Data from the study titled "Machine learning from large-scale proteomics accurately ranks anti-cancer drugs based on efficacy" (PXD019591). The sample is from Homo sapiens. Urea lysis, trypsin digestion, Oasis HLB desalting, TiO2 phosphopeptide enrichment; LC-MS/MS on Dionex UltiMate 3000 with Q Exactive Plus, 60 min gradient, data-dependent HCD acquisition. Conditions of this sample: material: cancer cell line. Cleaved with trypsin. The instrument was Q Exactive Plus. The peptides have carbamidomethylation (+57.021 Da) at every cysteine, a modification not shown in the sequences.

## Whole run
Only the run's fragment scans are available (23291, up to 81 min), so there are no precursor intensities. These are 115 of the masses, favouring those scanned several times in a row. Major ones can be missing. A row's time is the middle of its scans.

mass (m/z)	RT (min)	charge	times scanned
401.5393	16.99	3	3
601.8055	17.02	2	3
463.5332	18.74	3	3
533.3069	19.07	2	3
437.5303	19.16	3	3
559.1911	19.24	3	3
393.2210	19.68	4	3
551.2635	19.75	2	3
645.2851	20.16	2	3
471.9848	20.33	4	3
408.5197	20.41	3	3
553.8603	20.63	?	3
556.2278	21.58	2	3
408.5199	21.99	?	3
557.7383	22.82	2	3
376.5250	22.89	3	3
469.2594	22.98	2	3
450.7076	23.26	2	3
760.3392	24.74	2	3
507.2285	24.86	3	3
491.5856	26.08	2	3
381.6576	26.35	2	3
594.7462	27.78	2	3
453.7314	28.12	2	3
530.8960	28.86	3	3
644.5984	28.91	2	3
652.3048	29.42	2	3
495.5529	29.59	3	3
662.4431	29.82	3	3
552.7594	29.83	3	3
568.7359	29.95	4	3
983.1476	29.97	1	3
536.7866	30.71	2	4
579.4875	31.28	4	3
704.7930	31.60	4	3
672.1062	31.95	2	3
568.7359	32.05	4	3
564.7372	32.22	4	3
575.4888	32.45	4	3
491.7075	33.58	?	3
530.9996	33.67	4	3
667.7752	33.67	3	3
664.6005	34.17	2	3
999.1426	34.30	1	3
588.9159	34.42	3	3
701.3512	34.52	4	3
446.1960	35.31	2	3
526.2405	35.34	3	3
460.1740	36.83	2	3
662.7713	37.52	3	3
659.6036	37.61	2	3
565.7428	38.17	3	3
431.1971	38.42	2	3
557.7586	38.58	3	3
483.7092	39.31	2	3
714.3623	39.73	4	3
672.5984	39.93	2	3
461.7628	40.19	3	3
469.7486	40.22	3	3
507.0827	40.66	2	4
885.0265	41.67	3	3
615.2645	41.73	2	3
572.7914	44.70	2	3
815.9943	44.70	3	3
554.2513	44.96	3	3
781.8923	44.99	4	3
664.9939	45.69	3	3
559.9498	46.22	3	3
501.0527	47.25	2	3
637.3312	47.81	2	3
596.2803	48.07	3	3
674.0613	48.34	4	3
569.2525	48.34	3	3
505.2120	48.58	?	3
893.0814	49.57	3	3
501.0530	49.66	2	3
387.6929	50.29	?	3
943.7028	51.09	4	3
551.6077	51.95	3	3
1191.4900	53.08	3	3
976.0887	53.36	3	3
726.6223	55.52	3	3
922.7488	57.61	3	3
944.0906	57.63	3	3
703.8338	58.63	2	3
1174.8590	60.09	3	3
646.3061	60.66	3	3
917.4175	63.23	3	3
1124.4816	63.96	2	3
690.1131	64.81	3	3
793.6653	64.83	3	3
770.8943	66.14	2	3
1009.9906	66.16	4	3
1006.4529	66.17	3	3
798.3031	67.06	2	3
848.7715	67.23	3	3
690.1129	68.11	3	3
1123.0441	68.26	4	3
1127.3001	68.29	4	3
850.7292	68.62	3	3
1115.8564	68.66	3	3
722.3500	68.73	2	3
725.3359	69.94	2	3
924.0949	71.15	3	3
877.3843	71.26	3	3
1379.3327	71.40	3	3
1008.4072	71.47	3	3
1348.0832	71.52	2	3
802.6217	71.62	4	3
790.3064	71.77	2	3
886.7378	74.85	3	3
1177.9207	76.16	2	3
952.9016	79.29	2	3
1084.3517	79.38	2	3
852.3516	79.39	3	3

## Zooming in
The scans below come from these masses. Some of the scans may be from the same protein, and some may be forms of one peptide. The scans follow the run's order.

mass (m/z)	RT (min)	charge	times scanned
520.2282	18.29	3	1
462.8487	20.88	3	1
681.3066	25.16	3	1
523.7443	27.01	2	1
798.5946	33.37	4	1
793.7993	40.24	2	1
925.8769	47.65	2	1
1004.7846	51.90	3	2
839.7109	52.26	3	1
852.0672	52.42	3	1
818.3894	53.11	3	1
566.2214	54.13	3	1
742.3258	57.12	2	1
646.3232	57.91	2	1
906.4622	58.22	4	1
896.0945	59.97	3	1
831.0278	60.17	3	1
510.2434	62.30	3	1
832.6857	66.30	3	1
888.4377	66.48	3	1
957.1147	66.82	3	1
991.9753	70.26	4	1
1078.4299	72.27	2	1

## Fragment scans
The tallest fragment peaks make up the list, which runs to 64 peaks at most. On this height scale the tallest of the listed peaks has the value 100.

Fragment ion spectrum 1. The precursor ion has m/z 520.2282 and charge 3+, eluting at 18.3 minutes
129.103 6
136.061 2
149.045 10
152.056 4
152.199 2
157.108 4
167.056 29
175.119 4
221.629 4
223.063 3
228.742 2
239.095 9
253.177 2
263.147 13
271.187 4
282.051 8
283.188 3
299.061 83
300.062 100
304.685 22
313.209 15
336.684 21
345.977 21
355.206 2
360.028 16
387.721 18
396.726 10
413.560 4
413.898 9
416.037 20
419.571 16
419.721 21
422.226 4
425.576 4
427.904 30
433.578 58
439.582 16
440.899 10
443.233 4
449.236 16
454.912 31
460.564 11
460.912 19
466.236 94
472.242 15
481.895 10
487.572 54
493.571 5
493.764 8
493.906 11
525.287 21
Best hit: RRET(ph)PS(ph)PRPM(ox)R
P(correct): 99%
Also possible: -
From: Serine/arginine repetitive matrix protein 2 (SRRM2, Q9UQ35)
Peak assignments: 157.108 -> b_2++, 175.119 -> y_1, 221.629 -> b_3++, 263.147 -> b_4-H3PO4++, 304.685 -> y_5-CH4SO++, 313.209 -> b_2, 336.684 -> y_5++, 355.206 -> y_3-CH4SO, 419.721 -> y_7-H3PO4++, 487.572 -> parent-H3PO4+++, 525.287 -> b_4-H3PO4

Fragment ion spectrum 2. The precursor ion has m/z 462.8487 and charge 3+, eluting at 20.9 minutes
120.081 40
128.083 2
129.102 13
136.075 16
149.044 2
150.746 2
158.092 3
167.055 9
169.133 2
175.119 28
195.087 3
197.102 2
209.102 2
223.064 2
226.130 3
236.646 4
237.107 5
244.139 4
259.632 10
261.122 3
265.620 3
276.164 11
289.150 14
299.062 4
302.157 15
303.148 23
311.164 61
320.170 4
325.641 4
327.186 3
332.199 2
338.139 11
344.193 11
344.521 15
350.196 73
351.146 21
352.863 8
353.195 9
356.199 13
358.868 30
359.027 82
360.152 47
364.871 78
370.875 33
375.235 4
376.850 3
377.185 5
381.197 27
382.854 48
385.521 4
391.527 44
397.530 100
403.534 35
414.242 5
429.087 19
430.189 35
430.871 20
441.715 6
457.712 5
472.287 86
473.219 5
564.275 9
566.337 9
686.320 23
Best hit: S(ph)RS(ph)RTS(ph)PVTR
P(correct): 35%
Also possible: SRS(ph)RT(ph)S(ph)PVTR (30%); S(ph)RSRT(ph)S(ph)PVTR (15%); another sequence or form (20%)
From: Serine/arginine repetitive matrix protein 2 (SRRM2, Q9UQ35), if the peptide is right
Peak assignments for the leading candidate: 158.092 -> y_1-NH3, 175.119 -> y_1, 226.130 -> b_2-H3PO4, 236.646 -> y_4++, 276.164 -> y_2, 325.641 -> b_5-H3PO4++, 375.235 -> y_3, 430.189 -> parent-H3PO4+++, 472.287 -> y_4

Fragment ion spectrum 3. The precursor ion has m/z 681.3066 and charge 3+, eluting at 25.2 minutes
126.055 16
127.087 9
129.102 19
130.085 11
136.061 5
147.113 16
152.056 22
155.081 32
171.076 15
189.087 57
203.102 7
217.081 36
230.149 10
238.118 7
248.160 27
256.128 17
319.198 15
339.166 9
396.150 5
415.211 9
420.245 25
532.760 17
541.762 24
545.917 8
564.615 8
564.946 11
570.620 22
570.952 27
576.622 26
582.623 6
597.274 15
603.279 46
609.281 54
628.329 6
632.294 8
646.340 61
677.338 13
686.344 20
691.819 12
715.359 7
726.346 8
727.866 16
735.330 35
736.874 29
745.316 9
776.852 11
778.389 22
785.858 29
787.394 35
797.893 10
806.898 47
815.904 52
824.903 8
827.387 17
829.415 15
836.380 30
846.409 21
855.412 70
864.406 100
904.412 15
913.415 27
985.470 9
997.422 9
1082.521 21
Best hit: SEPGTTSTQRPSS(ph)PETATK
P(correct): 90%
Also possible: SEPGTTSTQRPS(ph)SPETATK (5%)
From: Serine/arginine repetitive matrix protein 2 (SRRM2, Q9UQ35)
Peak assignments for the leading candidate: 127.087 -> internal-PG-CO, 129.102 -> y_1-H2O, 130.085 -> y_1-NH3, 147.113 -> y_1, 155.081 -> internal-PG, 189.087 -> a_2, 203.102 -> internal-TT, 217.081 -> b_2, 230.149 -> y_2-H2O, 238.118 -> internal-PGT-H2O, 248.160 -> y_2, 256.128 -> internal-PGT, 319.198 -> y_3, 420.245 -> y_4, 609.281 -> y_17+++, 628.329 -> y_6-H2O, 632.294 -> y_11-H2O++, 646.340 -> y_6, 686.344 -> y_13-H3PO4++, 691.819 -> y_12++, 715.359 -> y_7-H3PO4, 735.330 -> y_13++, 736.874 -> y_14-H3PO4++, 776.852 -> y_14-H2O++, 785.858 -> y_14++, 787.394 -> y_15-H3PO4++, 815.904 -> y_16-H3PO4++, 836.380 -> y_15++, 904.412 -> y_17-H2O++, 913.415 -> y_17++, 997.422 -> y_9

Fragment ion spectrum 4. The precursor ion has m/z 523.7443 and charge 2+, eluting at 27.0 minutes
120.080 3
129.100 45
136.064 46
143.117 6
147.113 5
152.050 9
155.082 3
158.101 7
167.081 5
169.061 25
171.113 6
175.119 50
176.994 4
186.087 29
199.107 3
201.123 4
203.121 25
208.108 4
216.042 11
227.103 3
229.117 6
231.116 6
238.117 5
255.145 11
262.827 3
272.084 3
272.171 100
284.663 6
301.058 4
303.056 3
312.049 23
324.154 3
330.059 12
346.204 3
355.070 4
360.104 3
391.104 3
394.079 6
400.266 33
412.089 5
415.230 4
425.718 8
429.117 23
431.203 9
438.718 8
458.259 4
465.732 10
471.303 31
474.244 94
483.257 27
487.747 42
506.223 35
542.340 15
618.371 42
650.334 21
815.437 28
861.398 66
Best hit: GQY(ph)FAKPR
P(correct): 99%
Also possible: -
From: Heterogeneous nuclear ribonucleoprotein A1 (HNRNPA1, P09651) (or a close relative)
Peak assignments: 120.080 -> F immonium, 169.061 -> b_2-NH3, 175.119 -> y_1, 186.087 -> b_2, 216.042 -> Y(ph) immonium, 255.145 -> y_2-NH3, 272.171 -> y_2, 391.104 -> internal-Y(ph)F, 400.266 -> y_3, 412.089 -> b_3-NH3, 429.117 -> b_3, 431.203 -> y_6++, 471.303 -> y_4, 618.371 -> y_5, 861.398 -> y_6

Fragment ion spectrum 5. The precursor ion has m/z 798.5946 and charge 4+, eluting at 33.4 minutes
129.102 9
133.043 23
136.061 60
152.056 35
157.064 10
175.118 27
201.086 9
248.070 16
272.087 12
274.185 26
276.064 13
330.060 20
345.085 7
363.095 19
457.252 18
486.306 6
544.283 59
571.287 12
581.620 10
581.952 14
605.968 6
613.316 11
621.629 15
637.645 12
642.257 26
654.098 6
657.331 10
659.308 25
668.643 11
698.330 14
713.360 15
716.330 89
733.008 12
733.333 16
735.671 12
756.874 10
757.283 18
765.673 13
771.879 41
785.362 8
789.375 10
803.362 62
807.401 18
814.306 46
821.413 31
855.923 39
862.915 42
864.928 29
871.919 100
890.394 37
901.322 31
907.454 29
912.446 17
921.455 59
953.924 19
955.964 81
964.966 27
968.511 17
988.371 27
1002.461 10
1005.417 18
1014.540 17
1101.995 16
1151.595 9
Best hit: (ac)-ASPPHQQLLHHHSTEVSCDSSGDSNS(ph)VR
P(correct): 95%
Also possible: -
From: Adenylate cyclase type 9 (ADCY9, O60503)
Peak assignments: 133.043 -> C(cam) immonium, 175.118 -> y_1, 201.086 -> b_2, 248.070 -> internal-SC, 274.185 -> y_2, 276.064 -> internal-CD, 345.085 -> internal-SCD-H2O, 363.095 -> internal-SCD, 457.252 -> y_4-H3PO4, 544.283 -> y_5-H3PO4, 581.620 -> b_15+++, 581.952 -> b_15+++ isotope, 642.257 -> y_5, 659.308 -> y_6-H3PO4, 713.360 -> b_12++, 716.330 -> y_7-H3PO4, 756.874 -> b_13++, 757.283 -> y_6, 803.362 -> y_8-H3PO4, 807.401 -> b_14++, 814.306 -> y_7, 862.915 -> b_15-H2O++, 871.919 -> b_15++, 890.394 -> y_9-H3PO4, 912.446 -> b_16-H2O++, 921.455 -> b_16++, 955.964 -> b_17-H2O++, 964.966 -> b_17++, 988.371 -> y_9, 1005.417 -> y_10-H3PO4, 1014.540 -> b_9, 1151.595 -> b_10

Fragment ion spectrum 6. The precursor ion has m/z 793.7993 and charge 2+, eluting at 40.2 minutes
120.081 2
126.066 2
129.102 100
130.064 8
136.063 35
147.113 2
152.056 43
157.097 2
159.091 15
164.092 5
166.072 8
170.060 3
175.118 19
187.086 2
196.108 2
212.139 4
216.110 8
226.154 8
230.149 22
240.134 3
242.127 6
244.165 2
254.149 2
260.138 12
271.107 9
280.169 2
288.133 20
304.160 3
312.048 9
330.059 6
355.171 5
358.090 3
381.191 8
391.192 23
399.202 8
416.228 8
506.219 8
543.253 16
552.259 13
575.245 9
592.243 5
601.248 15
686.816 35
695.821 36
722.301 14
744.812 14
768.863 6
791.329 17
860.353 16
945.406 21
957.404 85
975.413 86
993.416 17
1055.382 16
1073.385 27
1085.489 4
Best hit: WTKPS(ph)SFS(ph)DSER
P(correct): 55%
Also possible: WTKPSS(ph)FS(ph)DSER (45%)
From: LEM domain-containing protein 2 (LEMD2, Q8NC56)
Peak assignments for the leading candidate: 120.081 -> F immonium, 159.091 -> W immonium, 175.118 -> y_1, 260.138 -> a_2, 288.133 -> b_2, 304.160 -> y_2, 391.192 -> y_3, 399.202 -> b_3-NH3, 416.228 -> b_3, 506.219 -> y_4, 575.245 -> y_5-H3PO4, 601.248 -> y_10-H3PO4++, 722.301 -> y_6-H3PO4, 744.812 -> parent-H3PO4++, 1073.385 -> y_9-H3PO4

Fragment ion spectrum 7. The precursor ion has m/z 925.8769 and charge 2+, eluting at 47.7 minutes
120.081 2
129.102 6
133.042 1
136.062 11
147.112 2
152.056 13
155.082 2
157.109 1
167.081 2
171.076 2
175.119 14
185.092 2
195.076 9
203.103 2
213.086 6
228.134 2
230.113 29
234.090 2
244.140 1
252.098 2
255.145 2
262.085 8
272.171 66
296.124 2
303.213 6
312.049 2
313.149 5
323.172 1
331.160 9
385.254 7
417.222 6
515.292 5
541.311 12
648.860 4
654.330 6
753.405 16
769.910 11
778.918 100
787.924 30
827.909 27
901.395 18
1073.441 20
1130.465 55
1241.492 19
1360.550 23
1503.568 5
Best hit: TQTCTEGGDY(ph)CLIPR
P(correct): 99%
Also possible: -
From: Rho GTPase-activating protein 30 (ARHGAP30, Q7Z6I6)
Peak assignments: 133.042 -> C(cam) immonium, 157.109 -> y_1-H2O, 175.119 -> y_1, 213.086 -> b_2-NH3, 230.113 -> b_2, 234.090 -> internal-TC-CO, 255.145 -> y_2-NH3, 262.085 -> internal-TC, 272.171 -> y_2, 313.149 -> b_3-H2O, 331.160 -> b_3, 385.254 -> y_3, 901.395 -> y_6, 1073.441 -> y_8, 1130.465 -> y_9, 1241.492 -> y_10-H2O, 1360.550 -> y_11, 1503.568 -> y_12-NH3

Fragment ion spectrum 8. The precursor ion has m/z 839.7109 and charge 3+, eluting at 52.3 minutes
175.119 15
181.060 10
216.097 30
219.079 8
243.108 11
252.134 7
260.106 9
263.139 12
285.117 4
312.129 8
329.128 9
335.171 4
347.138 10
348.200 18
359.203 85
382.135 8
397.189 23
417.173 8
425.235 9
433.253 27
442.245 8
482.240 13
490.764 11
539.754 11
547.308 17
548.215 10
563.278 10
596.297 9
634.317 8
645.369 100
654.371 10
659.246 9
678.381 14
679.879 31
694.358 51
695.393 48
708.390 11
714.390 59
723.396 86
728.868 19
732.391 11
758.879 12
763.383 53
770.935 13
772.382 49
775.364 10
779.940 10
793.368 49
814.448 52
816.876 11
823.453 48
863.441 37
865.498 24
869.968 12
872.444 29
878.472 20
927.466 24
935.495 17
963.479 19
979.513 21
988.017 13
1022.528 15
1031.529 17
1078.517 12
Best hit: AGMSSNQSISS(ph)PVLDAVPRT(ph)PSR
P(correct): 95%
Also possible: -
From: Serine/arginine repetitive matrix protein 2 (SRRM2, Q9UQ35)
Peak assignments: 175.119 -> y_1, 216.097 -> internal-QS, 219.079 -> internal-MS, 243.108 -> internal-NQ, 260.106 -> b_3, 329.128 -> b_4-H2O, 347.138 -> b_4, 348.200 -> y_6-H3PO4++, 359.203 -> y_3, 397.189 -> y_6++, 417.173 -> internal-SSNQ, 425.235 -> internal-PVLD, 433.253 -> y_8-H3PO4++, 442.245 -> y_4-H3PO4, 482.240 -> y_8++, 490.764 -> y_9-H3PO4++, 539.754 -> y_9++, 547.308 -> y_10-H3PO4++, 548.215 -> b_6, 596.297 -> y_10++, 645.369 -> y_12-H3PO4++, 659.246 -> b_7-NH3, 694.358 -> y_12++, 695.393 -> y_6-H3PO4, 728.868 -> y_13-H3PO4++, 772.382 -> y_14-H3PO4++, 775.364 -> y_6-H2O, 793.368 -> y_6, 865.498 -> y_8-H3PO4, 872.444 -> y_16-H3PO4++, 963.479 -> y_8

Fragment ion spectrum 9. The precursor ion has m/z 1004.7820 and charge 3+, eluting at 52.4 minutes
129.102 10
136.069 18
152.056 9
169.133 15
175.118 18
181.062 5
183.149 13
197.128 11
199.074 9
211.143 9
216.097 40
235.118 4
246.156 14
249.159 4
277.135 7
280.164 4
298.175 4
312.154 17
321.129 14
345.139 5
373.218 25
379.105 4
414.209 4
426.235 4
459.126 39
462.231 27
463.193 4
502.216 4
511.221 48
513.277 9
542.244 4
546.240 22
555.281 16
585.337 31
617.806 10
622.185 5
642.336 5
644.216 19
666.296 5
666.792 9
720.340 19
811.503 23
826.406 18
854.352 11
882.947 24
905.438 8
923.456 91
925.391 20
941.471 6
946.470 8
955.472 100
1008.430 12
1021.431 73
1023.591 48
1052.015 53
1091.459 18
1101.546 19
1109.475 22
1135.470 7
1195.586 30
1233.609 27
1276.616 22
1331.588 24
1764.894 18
Best hit: SQY(ph)YSTVGGSHPHSEQYPDLLPLEAR with an M+1 precursor
P(correct): 85%
Also possible: another sequence or form (15%)
From: Dynamin-binding protein (DNMBP, Q6XZF7)
Peak assignments: 175.118 -> y_1, 216.097 -> b_2, 246.156 -> y_2, 345.139 -> internal-SEQ, 459.126 -> b_3, 585.337 -> y_5, 622.185 -> b_4, 811.503 -> y_7, 882.947 -> y_15++, 1052.015 -> y_19++, 1101.546 -> y_20++, 1195.586 -> y_22++, 1764.894 -> y_15

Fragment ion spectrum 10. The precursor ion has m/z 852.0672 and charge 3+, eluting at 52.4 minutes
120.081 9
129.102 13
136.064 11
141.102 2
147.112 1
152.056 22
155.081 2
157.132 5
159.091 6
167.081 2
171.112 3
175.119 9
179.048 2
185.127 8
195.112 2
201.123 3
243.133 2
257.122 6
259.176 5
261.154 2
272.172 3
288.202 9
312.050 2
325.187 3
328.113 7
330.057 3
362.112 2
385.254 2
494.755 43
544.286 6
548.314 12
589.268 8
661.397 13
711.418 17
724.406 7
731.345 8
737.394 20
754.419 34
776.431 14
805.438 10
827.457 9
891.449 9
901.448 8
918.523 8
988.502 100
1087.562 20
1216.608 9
Best hit: LAGQWTGS(ph)TENLEVPDDISTGKR
P(correct): 40%
Also possible: LAGQWT(ph)GSTENLEVPDDISTGKR (30%); LAGQWTGST(ph)ENLEVPDDISTGKR (20%)
From: Girdin (CCDC88A, Q3V6T2)
Peak assignments for the leading candidate: 157.132 -> a_2, 159.091 -> W immonium, 175.119 -> y_1, 185.127 -> b_2, 201.123 -> internal-IS, 243.133 -> internal-LE, 257.122 -> internal-AGQ, 328.113 -> internal-PDD, 494.755 -> y_9++, 544.286 -> y_10++, 548.314 -> y_5, 661.397 -> y_6, 776.431 -> y_7, 891.449 -> y_8, 988.502 -> y_9, 1087.562 -> y_10, 1216.608 -> y_11

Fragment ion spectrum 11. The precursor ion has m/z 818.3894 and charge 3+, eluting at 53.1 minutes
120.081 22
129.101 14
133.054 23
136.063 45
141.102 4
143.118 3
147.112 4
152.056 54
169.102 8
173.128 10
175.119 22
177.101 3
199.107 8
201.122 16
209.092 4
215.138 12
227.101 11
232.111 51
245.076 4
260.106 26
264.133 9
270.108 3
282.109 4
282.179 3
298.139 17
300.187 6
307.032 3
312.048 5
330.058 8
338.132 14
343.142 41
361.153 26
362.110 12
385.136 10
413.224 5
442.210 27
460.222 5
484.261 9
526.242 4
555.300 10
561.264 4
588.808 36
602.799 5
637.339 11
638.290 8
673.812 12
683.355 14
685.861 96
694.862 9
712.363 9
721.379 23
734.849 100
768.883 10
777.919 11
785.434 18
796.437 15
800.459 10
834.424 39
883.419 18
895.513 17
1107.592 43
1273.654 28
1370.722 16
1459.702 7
Best hit: CVTVVEPEAPPS(ph)PDVLQAATHR
P(correct): 99%
Also possible: -
From: PHD and RING finger domain-containing protein 1 (PHRF1, Q9P1Y6)
Peak assignments: 173.128 -> internal-VT-CO, 175.119 -> y_1, 199.107 -> internal-EP-CO, 201.122 -> internal-VT, 209.092 -> internal-EP-H2O, 227.101 -> internal-EP, 232.111 -> a_2, 260.106 -> b_2, 298.139 -> internal-PEA, 343.142 -> b_3-H2O, 361.153 -> b_3, 362.110 -> internal-PPS(ph), 413.224 -> y_3, 442.210 -> b_4-H2O, 460.222 -> b_4, 484.261 -> y_4, 555.300 -> y_5, 588.808 -> y_11-H3PO4++, 637.339 -> y_12-H3PO4++, 683.355 -> y_6, 685.861 -> y_13-H3PO4++, 721.379 -> y_14-H3PO4++, 734.849 -> y_13++, 796.437 -> y_7, 834.424 -> y_16-H3PO4++, 883.419 -> y_16++, 895.513 -> y_8, 1107.592 -> y_10, 1273.654 -> y_12-H3PO4, 1370.722 -> y_13-H3PO4

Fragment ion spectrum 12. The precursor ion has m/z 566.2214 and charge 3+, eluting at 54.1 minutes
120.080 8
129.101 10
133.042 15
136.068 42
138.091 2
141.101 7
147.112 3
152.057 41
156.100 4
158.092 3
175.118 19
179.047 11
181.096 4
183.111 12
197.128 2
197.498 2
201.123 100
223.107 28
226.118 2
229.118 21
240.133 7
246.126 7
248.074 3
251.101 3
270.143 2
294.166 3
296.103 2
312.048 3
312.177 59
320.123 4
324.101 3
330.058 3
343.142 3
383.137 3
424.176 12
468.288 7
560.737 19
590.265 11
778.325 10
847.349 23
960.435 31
Best hit: DLSYCLS(ph)GMYDHR
P(correct): 99%
Also possible: -
From: Heterogeneous nuclear ribonucleoprotein F (HNRNPF, P52597)
Peak assignments: 133.042 -> C(cam) immonium, 158.092 -> y_1-NH3, 175.118 -> y_1, 201.123 -> a_2, 223.107 -> internal-SY-CO, 229.118 -> b_2, 251.101 -> internal-SY, 294.166 -> y_2-H2O, 296.103 -> internal-YC-CO, 312.177 -> y_2, 324.101 -> internal-YC, 424.176 -> y_7-H3PO4++, 560.737 -> y_9-H3PO4++, 590.265 -> y_4, 778.325 -> y_6, 847.349 -> y_7-H3PO4, 960.435 -> y_8-H3PO4

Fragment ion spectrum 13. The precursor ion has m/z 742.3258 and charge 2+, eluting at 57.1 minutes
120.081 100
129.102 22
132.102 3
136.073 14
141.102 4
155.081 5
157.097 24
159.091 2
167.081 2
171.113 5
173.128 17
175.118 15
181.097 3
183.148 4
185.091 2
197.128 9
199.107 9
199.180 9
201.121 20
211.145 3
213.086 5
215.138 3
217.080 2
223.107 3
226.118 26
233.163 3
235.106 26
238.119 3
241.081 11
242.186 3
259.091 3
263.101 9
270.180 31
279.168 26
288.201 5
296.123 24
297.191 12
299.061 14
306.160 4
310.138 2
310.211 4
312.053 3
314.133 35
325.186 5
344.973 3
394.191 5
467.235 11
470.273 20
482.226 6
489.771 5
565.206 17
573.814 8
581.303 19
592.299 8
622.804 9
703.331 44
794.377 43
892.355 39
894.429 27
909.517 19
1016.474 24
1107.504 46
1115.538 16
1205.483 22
Best hit: SGS(ph)PRPTEPTDFL
P(correct): 55%
Also possible: S(ph)GSPRPTEPTDFL (20%); another sequence or form (25%)
From: Centrosomal protein of 131 kDa (CEP131, Q9UPN4), if the peptide is right
Peak assignments for the leading candidate: 120.081 -> F immonium, 132.102 -> y_1, 279.168 -> y_2, 296.123 -> internal-PTD-H2O, 314.133 -> internal-PTD, 394.191 -> y_3, 467.235 -> b_5-H3PO4, 565.206 -> b_5, 581.303 -> internal-PRPTE, 592.299 -> y_5, 703.331 -> y_6-H2O, 794.377 -> b_8-H3PO4, 892.355 -> b_8, 1107.504 -> b_11-H3PO4, 1205.483 -> b_11

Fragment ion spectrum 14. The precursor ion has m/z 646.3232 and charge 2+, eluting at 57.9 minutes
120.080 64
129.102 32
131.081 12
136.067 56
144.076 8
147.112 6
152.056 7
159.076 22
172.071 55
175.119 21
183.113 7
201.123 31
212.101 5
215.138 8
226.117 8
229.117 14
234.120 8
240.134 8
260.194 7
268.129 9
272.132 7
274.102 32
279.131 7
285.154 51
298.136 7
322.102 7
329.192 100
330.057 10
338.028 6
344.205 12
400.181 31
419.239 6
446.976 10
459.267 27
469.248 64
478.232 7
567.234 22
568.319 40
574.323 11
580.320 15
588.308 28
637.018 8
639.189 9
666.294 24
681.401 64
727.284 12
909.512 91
Best hit: NGIDILVGT(ph)PGR
P(correct): 99%
Also possible: -
From: Nucleolar RNA helicase 2 (DDX21, Q9NR30) (or a close relative)
Peak assignments: 144.076 -> a_2, 172.071 -> b_2, 175.119 -> y_1, 201.123 -> internal-ID-CO, 229.117 -> internal-ID, 268.129 -> b_3-NH3, 285.154 -> b_3, 329.192 -> y_3, 400.181 -> b_4, 469.248 -> y_5-H3PO4, 568.319 -> y_6-H3PO4, 666.294 -> y_6, 681.401 -> y_7-H3PO4, 909.512 -> y_9-H3PO4

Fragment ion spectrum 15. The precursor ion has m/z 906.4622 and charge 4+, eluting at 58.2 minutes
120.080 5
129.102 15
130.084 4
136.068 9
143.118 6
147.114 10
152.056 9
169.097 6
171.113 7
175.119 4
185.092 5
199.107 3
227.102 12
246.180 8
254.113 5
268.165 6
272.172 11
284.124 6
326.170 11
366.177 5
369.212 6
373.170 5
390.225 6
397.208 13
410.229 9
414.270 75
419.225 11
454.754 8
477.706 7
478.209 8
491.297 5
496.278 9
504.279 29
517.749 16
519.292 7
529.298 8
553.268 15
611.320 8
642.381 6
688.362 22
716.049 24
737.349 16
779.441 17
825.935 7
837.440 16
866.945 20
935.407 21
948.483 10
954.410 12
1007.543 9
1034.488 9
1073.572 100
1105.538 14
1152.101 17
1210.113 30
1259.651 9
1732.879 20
Best hit: SPS(ph)SKPSLAVAVDSAPEVAVKEDLETGVHLDPAVK
P(correct): 35%
Also possible: SPSSKPS(ph)LAVAVDSAPEVAVKEDLETGVHLDPAVK (35%); SPSS(ph)KPSLAVAVDSAPEVAVKEDLETGVHLDPAVK (20%); another sequence or form (10%)
From: Pre-mRNA-processing factor 17 (CDC40, O60508)
Peak assignments for the leading candidate: 129.102 -> y_1-H2O, 130.084 -> y_1-NH3, 143.118 -> internal-AV-CO, 147.114 -> y_1, 169.097 -> internal-AP, 171.113 -> internal-AV, 185.092 -> b_2, 199.107 -> internal-PE-CO, 227.102 -> internal-PE, 246.180 -> y_2, 254.113 -> b_3-H3PO4, 268.165 -> internal-PAV, 284.124 -> internal-DPA, 326.170 -> internal-PEV, 366.177 -> internal-HLD, 369.212 -> internal-PSLA, 373.170 -> internal-KED, 390.225 -> y_7++, 397.208 -> internal-APEV, 414.270 -> y_4, 419.225 -> b_9-H3PO4++, 496.278 -> internal-PEVAV, 504.279 -> b_11-H3PO4++, 517.749 -> b_10++, 529.298 -> y_5, 553.268 -> b_11++, 611.320 -> b_13-H3PO4++, 642.381 -> y_6, 688.362 -> y_13-H2O++, 716.049 -> y_20+++, 779.441 -> y_7, 825.935 -> y_15++, 837.440 -> b_9-H3PO4, 1007.543 -> b_11-H3PO4, 1034.488 -> b_10, 1073.572 -> y_20++, 1105.538 -> b_11, 1210.113 -> y_23++, 1259.651 -> y_24++

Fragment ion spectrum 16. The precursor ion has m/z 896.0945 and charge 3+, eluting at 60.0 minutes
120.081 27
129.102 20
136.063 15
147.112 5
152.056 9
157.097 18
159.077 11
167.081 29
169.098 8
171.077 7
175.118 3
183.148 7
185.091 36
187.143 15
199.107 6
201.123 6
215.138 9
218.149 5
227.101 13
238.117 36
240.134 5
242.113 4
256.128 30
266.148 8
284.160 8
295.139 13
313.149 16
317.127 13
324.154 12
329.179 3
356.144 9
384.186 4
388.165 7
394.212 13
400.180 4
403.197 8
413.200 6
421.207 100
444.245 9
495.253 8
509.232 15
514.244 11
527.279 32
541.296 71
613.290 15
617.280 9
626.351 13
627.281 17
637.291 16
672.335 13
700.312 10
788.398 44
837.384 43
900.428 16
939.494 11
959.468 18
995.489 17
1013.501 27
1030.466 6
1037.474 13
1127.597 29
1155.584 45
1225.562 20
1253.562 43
Best hit: MGQAPSQSLLPPAQDQPRS(ph)PVPSAF
P(correct): 90%
Also possible: -
From: Serine/arginine repetitive matrix protein 2 (SRRM2, Q9UQ35)
Peak assignments: 120.081 -> F immonium, 238.117 -> internal-APS-H2O, 256.128 -> internal-APS, 266.148 -> internal-PPA, 284.160 -> internal-VPS, 295.139 -> internal-PSQ-H2O, 313.149 -> internal-PSQ, 317.127 -> b_3, 324.154 -> y_3, 329.179 -> internal-QSL, 384.186 -> internal-QAPS, 388.165 -> b_4, 400.180 -> internal-PSQS, 403.197 -> y_4-H2O, 421.207 -> y_4, 509.232 -> internal-PPAQD, 617.280 -> internal-PRS(ph)PV, 626.351 -> internal-PSQSLL, 637.291 -> internal-PPAQDQ, 700.312 -> b_7, 788.398 -> y_15-H3PO4++, 837.384 -> y_15++, 900.428 -> b_9, 939.494 -> y_9-H3PO4, 995.489 -> b_10-H2O, 1013.501 -> b_10, 1037.474 -> y_9, 1225.562 -> b_23++

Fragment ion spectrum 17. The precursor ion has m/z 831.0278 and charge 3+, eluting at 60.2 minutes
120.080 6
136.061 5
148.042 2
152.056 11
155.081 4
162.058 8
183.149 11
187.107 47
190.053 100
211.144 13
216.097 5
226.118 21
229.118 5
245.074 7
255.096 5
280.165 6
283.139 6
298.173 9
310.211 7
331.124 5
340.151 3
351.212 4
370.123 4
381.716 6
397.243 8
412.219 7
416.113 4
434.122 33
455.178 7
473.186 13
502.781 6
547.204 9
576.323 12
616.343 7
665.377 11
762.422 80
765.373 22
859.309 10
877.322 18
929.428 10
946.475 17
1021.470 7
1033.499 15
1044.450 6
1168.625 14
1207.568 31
Best hit: no peptide assigned

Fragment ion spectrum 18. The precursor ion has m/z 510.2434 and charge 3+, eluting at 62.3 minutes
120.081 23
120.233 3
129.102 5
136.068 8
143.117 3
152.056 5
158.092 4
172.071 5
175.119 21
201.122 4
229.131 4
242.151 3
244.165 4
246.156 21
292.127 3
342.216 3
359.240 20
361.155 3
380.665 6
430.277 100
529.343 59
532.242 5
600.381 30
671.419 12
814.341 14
Best hit: NGGSLS(ph)FDAAVALAR
P(correct): 60%
Also possible: NGGS(ph)LSFDAAVALAR (40%)
From: Rho GTPase-activating protein 30 (ARHGAP30, Q7Z6I6)
Peak assignments for the leading candidate: 120.081 -> F immonium, 158.092 -> y_1-NH3, 172.071 -> b_2, 175.119 -> y_1, 201.122 -> internal-SL, 229.131 -> y_2-NH3, 242.151 -> internal-AAV, 246.156 -> y_2, 342.216 -> y_3-NH3, 359.240 -> y_3, 430.277 -> y_4, 529.343 -> y_5, 600.381 -> y_6, 671.419 -> y_7

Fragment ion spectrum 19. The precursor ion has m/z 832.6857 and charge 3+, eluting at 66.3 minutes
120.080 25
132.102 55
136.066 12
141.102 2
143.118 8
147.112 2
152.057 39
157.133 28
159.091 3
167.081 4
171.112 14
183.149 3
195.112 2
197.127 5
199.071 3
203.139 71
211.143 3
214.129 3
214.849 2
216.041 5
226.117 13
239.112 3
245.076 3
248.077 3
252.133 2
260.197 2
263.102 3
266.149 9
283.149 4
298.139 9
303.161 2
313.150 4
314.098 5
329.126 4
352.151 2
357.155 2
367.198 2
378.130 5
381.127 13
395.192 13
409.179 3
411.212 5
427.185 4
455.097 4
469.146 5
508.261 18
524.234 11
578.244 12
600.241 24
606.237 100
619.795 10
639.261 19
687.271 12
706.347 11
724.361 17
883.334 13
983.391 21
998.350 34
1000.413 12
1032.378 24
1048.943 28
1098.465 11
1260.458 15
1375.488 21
Best hit: GRS(ph)PQPPAEEDEDDFDDTLVAI
P(correct): 90%
Also possible: -
From: Heterogeneous nuclear ribonucleoprotein U-like protein 1 (HNRNPUL1, Q9BUJ2)
Peak assignments: 120.080 -> F immonium, 132.102 -> y_1, 143.118 -> internal-VA-CO, 171.112 -> internal-VA, 195.112 -> internal-PP, 203.139 -> y_2, 214.129 -> b_2, 226.117 -> internal-PQ, 245.076 -> internal-ED, 263.102 -> internal-DF, 266.149 -> internal-PPA, 283.149 -> b_3-H3PO4, 298.139 -> internal-PAE, 303.161 -> b_6-H3PO4++, 352.151 -> b_6++, 378.130 -> internal-DDF, 381.127 -> b_3, 395.192 -> internal-PPAE, 427.185 -> b_8-H2O++, 508.261 -> b_5-H3PO4, 524.234 -> internal-PPAEE, 578.244 -> a_5, 606.237 -> b_5, 639.261 -> internal-PPAEED, 687.271 -> b_12++, 983.391 -> b_9-NH3, 1000.413 -> b_9, 1032.378 -> b_18-H2O++, 1048.943 -> b_19-H3PO4++, 1098.465 -> b_20-H3PO4++

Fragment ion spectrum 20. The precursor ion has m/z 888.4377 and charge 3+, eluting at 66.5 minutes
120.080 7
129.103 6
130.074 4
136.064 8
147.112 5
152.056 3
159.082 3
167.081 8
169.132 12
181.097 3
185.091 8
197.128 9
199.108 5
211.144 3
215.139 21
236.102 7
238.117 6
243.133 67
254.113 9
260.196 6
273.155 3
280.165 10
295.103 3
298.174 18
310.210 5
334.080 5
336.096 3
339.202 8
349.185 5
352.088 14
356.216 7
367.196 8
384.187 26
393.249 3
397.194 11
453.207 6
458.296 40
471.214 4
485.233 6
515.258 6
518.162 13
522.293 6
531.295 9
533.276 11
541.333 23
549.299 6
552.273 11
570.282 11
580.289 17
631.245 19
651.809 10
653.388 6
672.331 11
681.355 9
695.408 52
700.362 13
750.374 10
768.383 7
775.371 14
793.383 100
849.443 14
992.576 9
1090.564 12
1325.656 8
Best hit: IEIPVTPTGQSVPSS(ph)PSIPGT(ph)PTLK
P(correct): 80%
Also possible: IEIPVTPTGQSVPS(ph)SPSIPGT(ph)PTLK (10%)
From: mRNA (2'-O-methyladenosine-N(6)-)-methyltransferase (PCIF1, Q9H4Z3)
Peak assignments for the leading candidate: 129.103 -> y_1-H2O, 147.112 -> y_1, 167.081 -> internal-PS-H2O, 169.132 -> internal-PV-CO, 181.097 -> internal-TP-H2O, 185.091 -> internal-PS, 197.128 -> internal-PV, 199.108 -> internal-TP, 211.144 -> internal-IP, 215.139 -> a_2, 243.133 -> b_2, 260.196 -> y_2, 280.165 -> internal-PVT-H2O, 298.174 -> internal-PVT, 310.210 -> internal-IPV, 334.080 -> internal-PSS(ph)-H2O, 336.096 -> internal-PGT(ph), 352.088 -> internal-PSS(ph), 356.216 -> b_3, 384.187 -> internal-PTGQ, 397.194 -> y_7++, 458.296 -> y_4, 541.333 -> y_5-H3PO4, 580.289 -> y_11-H3PO4++, 653.388 -> b_6, 672.331 -> y_13-H3PO4++, 695.408 -> y_7-H3PO4, 775.371 -> y_7-H2O, 793.383 -> y_7, 992.576 -> y_10-H3PO4

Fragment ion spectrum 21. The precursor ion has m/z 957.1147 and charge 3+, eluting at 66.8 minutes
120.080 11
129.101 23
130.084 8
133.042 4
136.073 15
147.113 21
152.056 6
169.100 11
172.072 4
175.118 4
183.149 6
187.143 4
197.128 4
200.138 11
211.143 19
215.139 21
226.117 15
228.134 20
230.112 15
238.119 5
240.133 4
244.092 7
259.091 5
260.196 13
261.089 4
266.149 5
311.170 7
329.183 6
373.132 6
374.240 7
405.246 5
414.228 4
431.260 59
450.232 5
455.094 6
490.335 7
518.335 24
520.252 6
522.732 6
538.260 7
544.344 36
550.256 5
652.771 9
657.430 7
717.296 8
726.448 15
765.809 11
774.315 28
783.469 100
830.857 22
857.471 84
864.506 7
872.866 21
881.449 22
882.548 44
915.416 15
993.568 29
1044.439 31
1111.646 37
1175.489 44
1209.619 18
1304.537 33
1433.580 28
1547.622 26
Best hit: ITNDAREDEMEENLTQVGS(ph)ILGNLK
P(correct): 99%
Also possible: -
From: Synaptosomal-associated protein 23 (SNAP23, O00161)
Peak assignments: 129.101 -> y_1-H2O, 130.084 -> y_1-NH3, 147.113 -> y_1, 172.072 -> internal-GN, 187.143 -> a_2, 197.128 -> b_2-H2O, 200.138 -> internal-NL-CO, 215.139 -> b_2, 228.134 -> internal-NL, 230.112 -> internal-TQ, 244.092 -> internal-EN, 259.091 -> internal-EE, 260.196 -> y_2, 261.089 -> internal-EM, 311.170 -> b_3-H2O, 329.183 -> b_3, 373.132 -> internal-EEN, 374.240 -> y_3, 414.228 -> y_4-NH3, 431.260 -> y_4, 522.732 -> b_9++, 544.344 -> y_5, 652.771 -> b_11++, 657.430 -> y_6, 717.296 -> b_12++, 726.448 -> y_7-H3PO4, 765.809 -> b_13-NH3++, 774.315 -> b_13++, 783.469 -> y_8-H3PO4, 830.857 -> b_14++, 872.866 -> b_15-NH3++, 881.449 -> y_8, 882.548 -> y_9-H3PO4, 915.416 -> b_8, 1111.646 -> y_11-H3PO4, 1175.489 -> b_10, 1209.619 -> y_11, 1304.537 -> b_11, 1433.580 -> b_12, 1547.622 -> b_13

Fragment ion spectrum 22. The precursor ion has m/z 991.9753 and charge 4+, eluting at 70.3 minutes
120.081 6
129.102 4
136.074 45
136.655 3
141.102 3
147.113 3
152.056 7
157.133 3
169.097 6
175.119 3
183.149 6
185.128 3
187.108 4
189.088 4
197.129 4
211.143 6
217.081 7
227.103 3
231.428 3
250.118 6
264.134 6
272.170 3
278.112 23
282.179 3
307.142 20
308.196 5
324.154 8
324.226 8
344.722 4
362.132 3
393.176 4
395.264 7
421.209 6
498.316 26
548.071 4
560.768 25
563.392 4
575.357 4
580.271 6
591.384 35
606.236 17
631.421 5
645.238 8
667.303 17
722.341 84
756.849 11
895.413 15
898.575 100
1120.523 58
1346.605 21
Best hit: APVPLLPPLPPPPPEPESSEDPTS(ph)PPEPQDLSSSVCK
P(correct): 85%
Also possible: another sequence or form (15%)
From: Methyl-CpG-binding protein 2 (MECP2, P51608)
Peak assignments: 129.102 -> y_1-H2O, 141.102 -> a_2, 147.113 -> y_1, 169.097 -> b_2, 183.149 -> internal-PL-CO, 187.108 -> internal-SV, 189.088 -> internal-ES-CO, 197.129 -> internal-PV, 211.143 -> internal-PL, 217.081 -> internal-ES, 227.103 -> internal-PE, 307.142 -> y_2, 308.196 -> internal-LPP, 324.154 -> internal-PPE, 324.226 -> internal-PLL, 421.209 -> internal-PPPE, 560.768 -> y_10++, 563.392 -> a_6, 580.271 -> y_5, 591.384 -> b_6, 645.238 -> internal-PESSED, 667.303 -> y_6, 722.341 -> y_13++, 756.849 -> y_14-H3PO4++, 895.413 -> y_8, 898.575 -> b_9, 1120.523 -> y_10, 1346.605 -> y_12

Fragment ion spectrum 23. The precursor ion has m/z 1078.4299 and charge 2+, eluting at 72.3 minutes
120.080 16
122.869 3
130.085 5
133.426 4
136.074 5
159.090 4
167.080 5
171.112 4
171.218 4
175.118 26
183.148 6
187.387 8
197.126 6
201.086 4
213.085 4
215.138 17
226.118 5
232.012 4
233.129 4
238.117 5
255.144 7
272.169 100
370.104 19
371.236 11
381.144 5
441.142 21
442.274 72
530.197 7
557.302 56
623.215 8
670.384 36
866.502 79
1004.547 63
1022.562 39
Best hit: AGMS(ph)SNQS(ph)ISS(ph)PVLDAVPR
P(correct): 45%
Also possible: AGMSS(ph)NQS(ph)ISS(ph)PVLDAVPR (35%); AGMS(ph)S(ph)NQSISS(ph)PVLDAVPR (5%)
From: Serine/arginine repetitive matrix protein 2 (SRRM2, Q9UQ35)
Peak assignments for the leading candidate: 171.112 -> internal-AV, 175.118 -> y_1, 197.126 -> internal-PV, 255.144 -> y_2-NH3, 272.169 -> y_2, 371.236 -> y_3, 442.274 -> y_4, 530.197 -> b_6-H3PO4, 557.302 -> y_5, 670.384 -> y_6, 866.502 -> y_8, 1022.562 -> y_10-H3PO4

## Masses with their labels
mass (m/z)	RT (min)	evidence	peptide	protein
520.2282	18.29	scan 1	RRET(ph)PS(ph)PRPM(ox)R	SRRM2
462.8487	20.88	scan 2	S(ph)RS(ph)RTS(ph)PVTR (only a guess)	SRRM2, if the peptide is right
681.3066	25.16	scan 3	SEPGTTSTQRPSS(ph)PETATK (site uncertain)	SRRM2
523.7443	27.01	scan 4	GQY(ph)FAKPR	HNRNPA1 (or a close relative)
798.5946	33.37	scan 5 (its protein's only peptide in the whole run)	(ac)-ASPPHQQLLHHHSTEVSCDSSGDSNS(ph)VR	ADCY9 (rests on one peptide)
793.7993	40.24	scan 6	WTKPS(ph)SFS(ph)DSER (site uncertain)	LEMD2
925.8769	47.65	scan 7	TQTCTEGGDY(ph)CLIPR	ARHGAP30
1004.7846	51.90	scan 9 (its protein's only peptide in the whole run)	SQY(ph)YSTVGGSHPHSEQYPDLLPLEAR with an M+1 precursor	DNMBP (rests on one peptide)
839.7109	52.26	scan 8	AGMSSNQSISS(ph)PVLDAVPRT(ph)PSR	SRRM2
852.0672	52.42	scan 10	LAGQWTGS(ph)TENLEVPDDISTGKR (site uncertain)	CCDC88A
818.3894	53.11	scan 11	CVTVVEPEAPPS(ph)PDVLQAATHR	PHRF1
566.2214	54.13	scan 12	DLSYCLS(ph)GMYDHR	HNRNPF
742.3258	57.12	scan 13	SGS(ph)PRPTEPTDFL (uncertain)	CEP131, if the peptide is right
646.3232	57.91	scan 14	NGIDILVGT(ph)PGR	DDX21 (or a close relative)
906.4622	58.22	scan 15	SPS(ph)SKPSLAVAVDSAPEVAVKEDLETGVHLDPAVK (site uncertain)	CDC40
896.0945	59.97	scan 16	MGQAPSQSLLPPAQDQPRS(ph)PVPSAF	SRRM2
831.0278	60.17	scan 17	unknown	-
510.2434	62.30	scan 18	NGGSLS(ph)FDAAVALAR (site uncertain)	ARHGAP30
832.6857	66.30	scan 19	GRS(ph)PQPPAEEDEDDFDDTLVAI	HNRNPUL1
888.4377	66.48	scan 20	IEIPVTPTGQSVPSS(ph)PSIPGT(ph)PTLK (site uncertain)	PCIF1
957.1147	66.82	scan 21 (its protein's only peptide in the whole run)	ITNDAREDEMEENLTQVGS(ph)ILGNLK	SNAP23 (rests on one peptide)
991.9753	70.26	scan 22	APVPLLPPLPPPPPEPESSEDPTS(ph)PPEPQDLSSSVCK	MECP2
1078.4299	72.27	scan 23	AGMS(ph)SNQS(ph)ISS(ph)PVLDAVPR (site uncertain)	SRRM2

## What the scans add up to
- Scans 1, 3, 8, 16 and 23: 5 peptides of Serine/arginine repetitive matrix protein 2 (SRRM2, Q9UQ35). These scans cover residues 311-329, 1394-1416, 2431-2455 and 2735-2745 of its 2752 residues. Scan 2 may belong here too.
- Scans 7 and 18: 2 peptides of Rho GTPase-activating protein 30 (ARHGAP30, Q7Z6I6). These scans cover residues 991-1005 and 1018-1032 of its 1101 residues.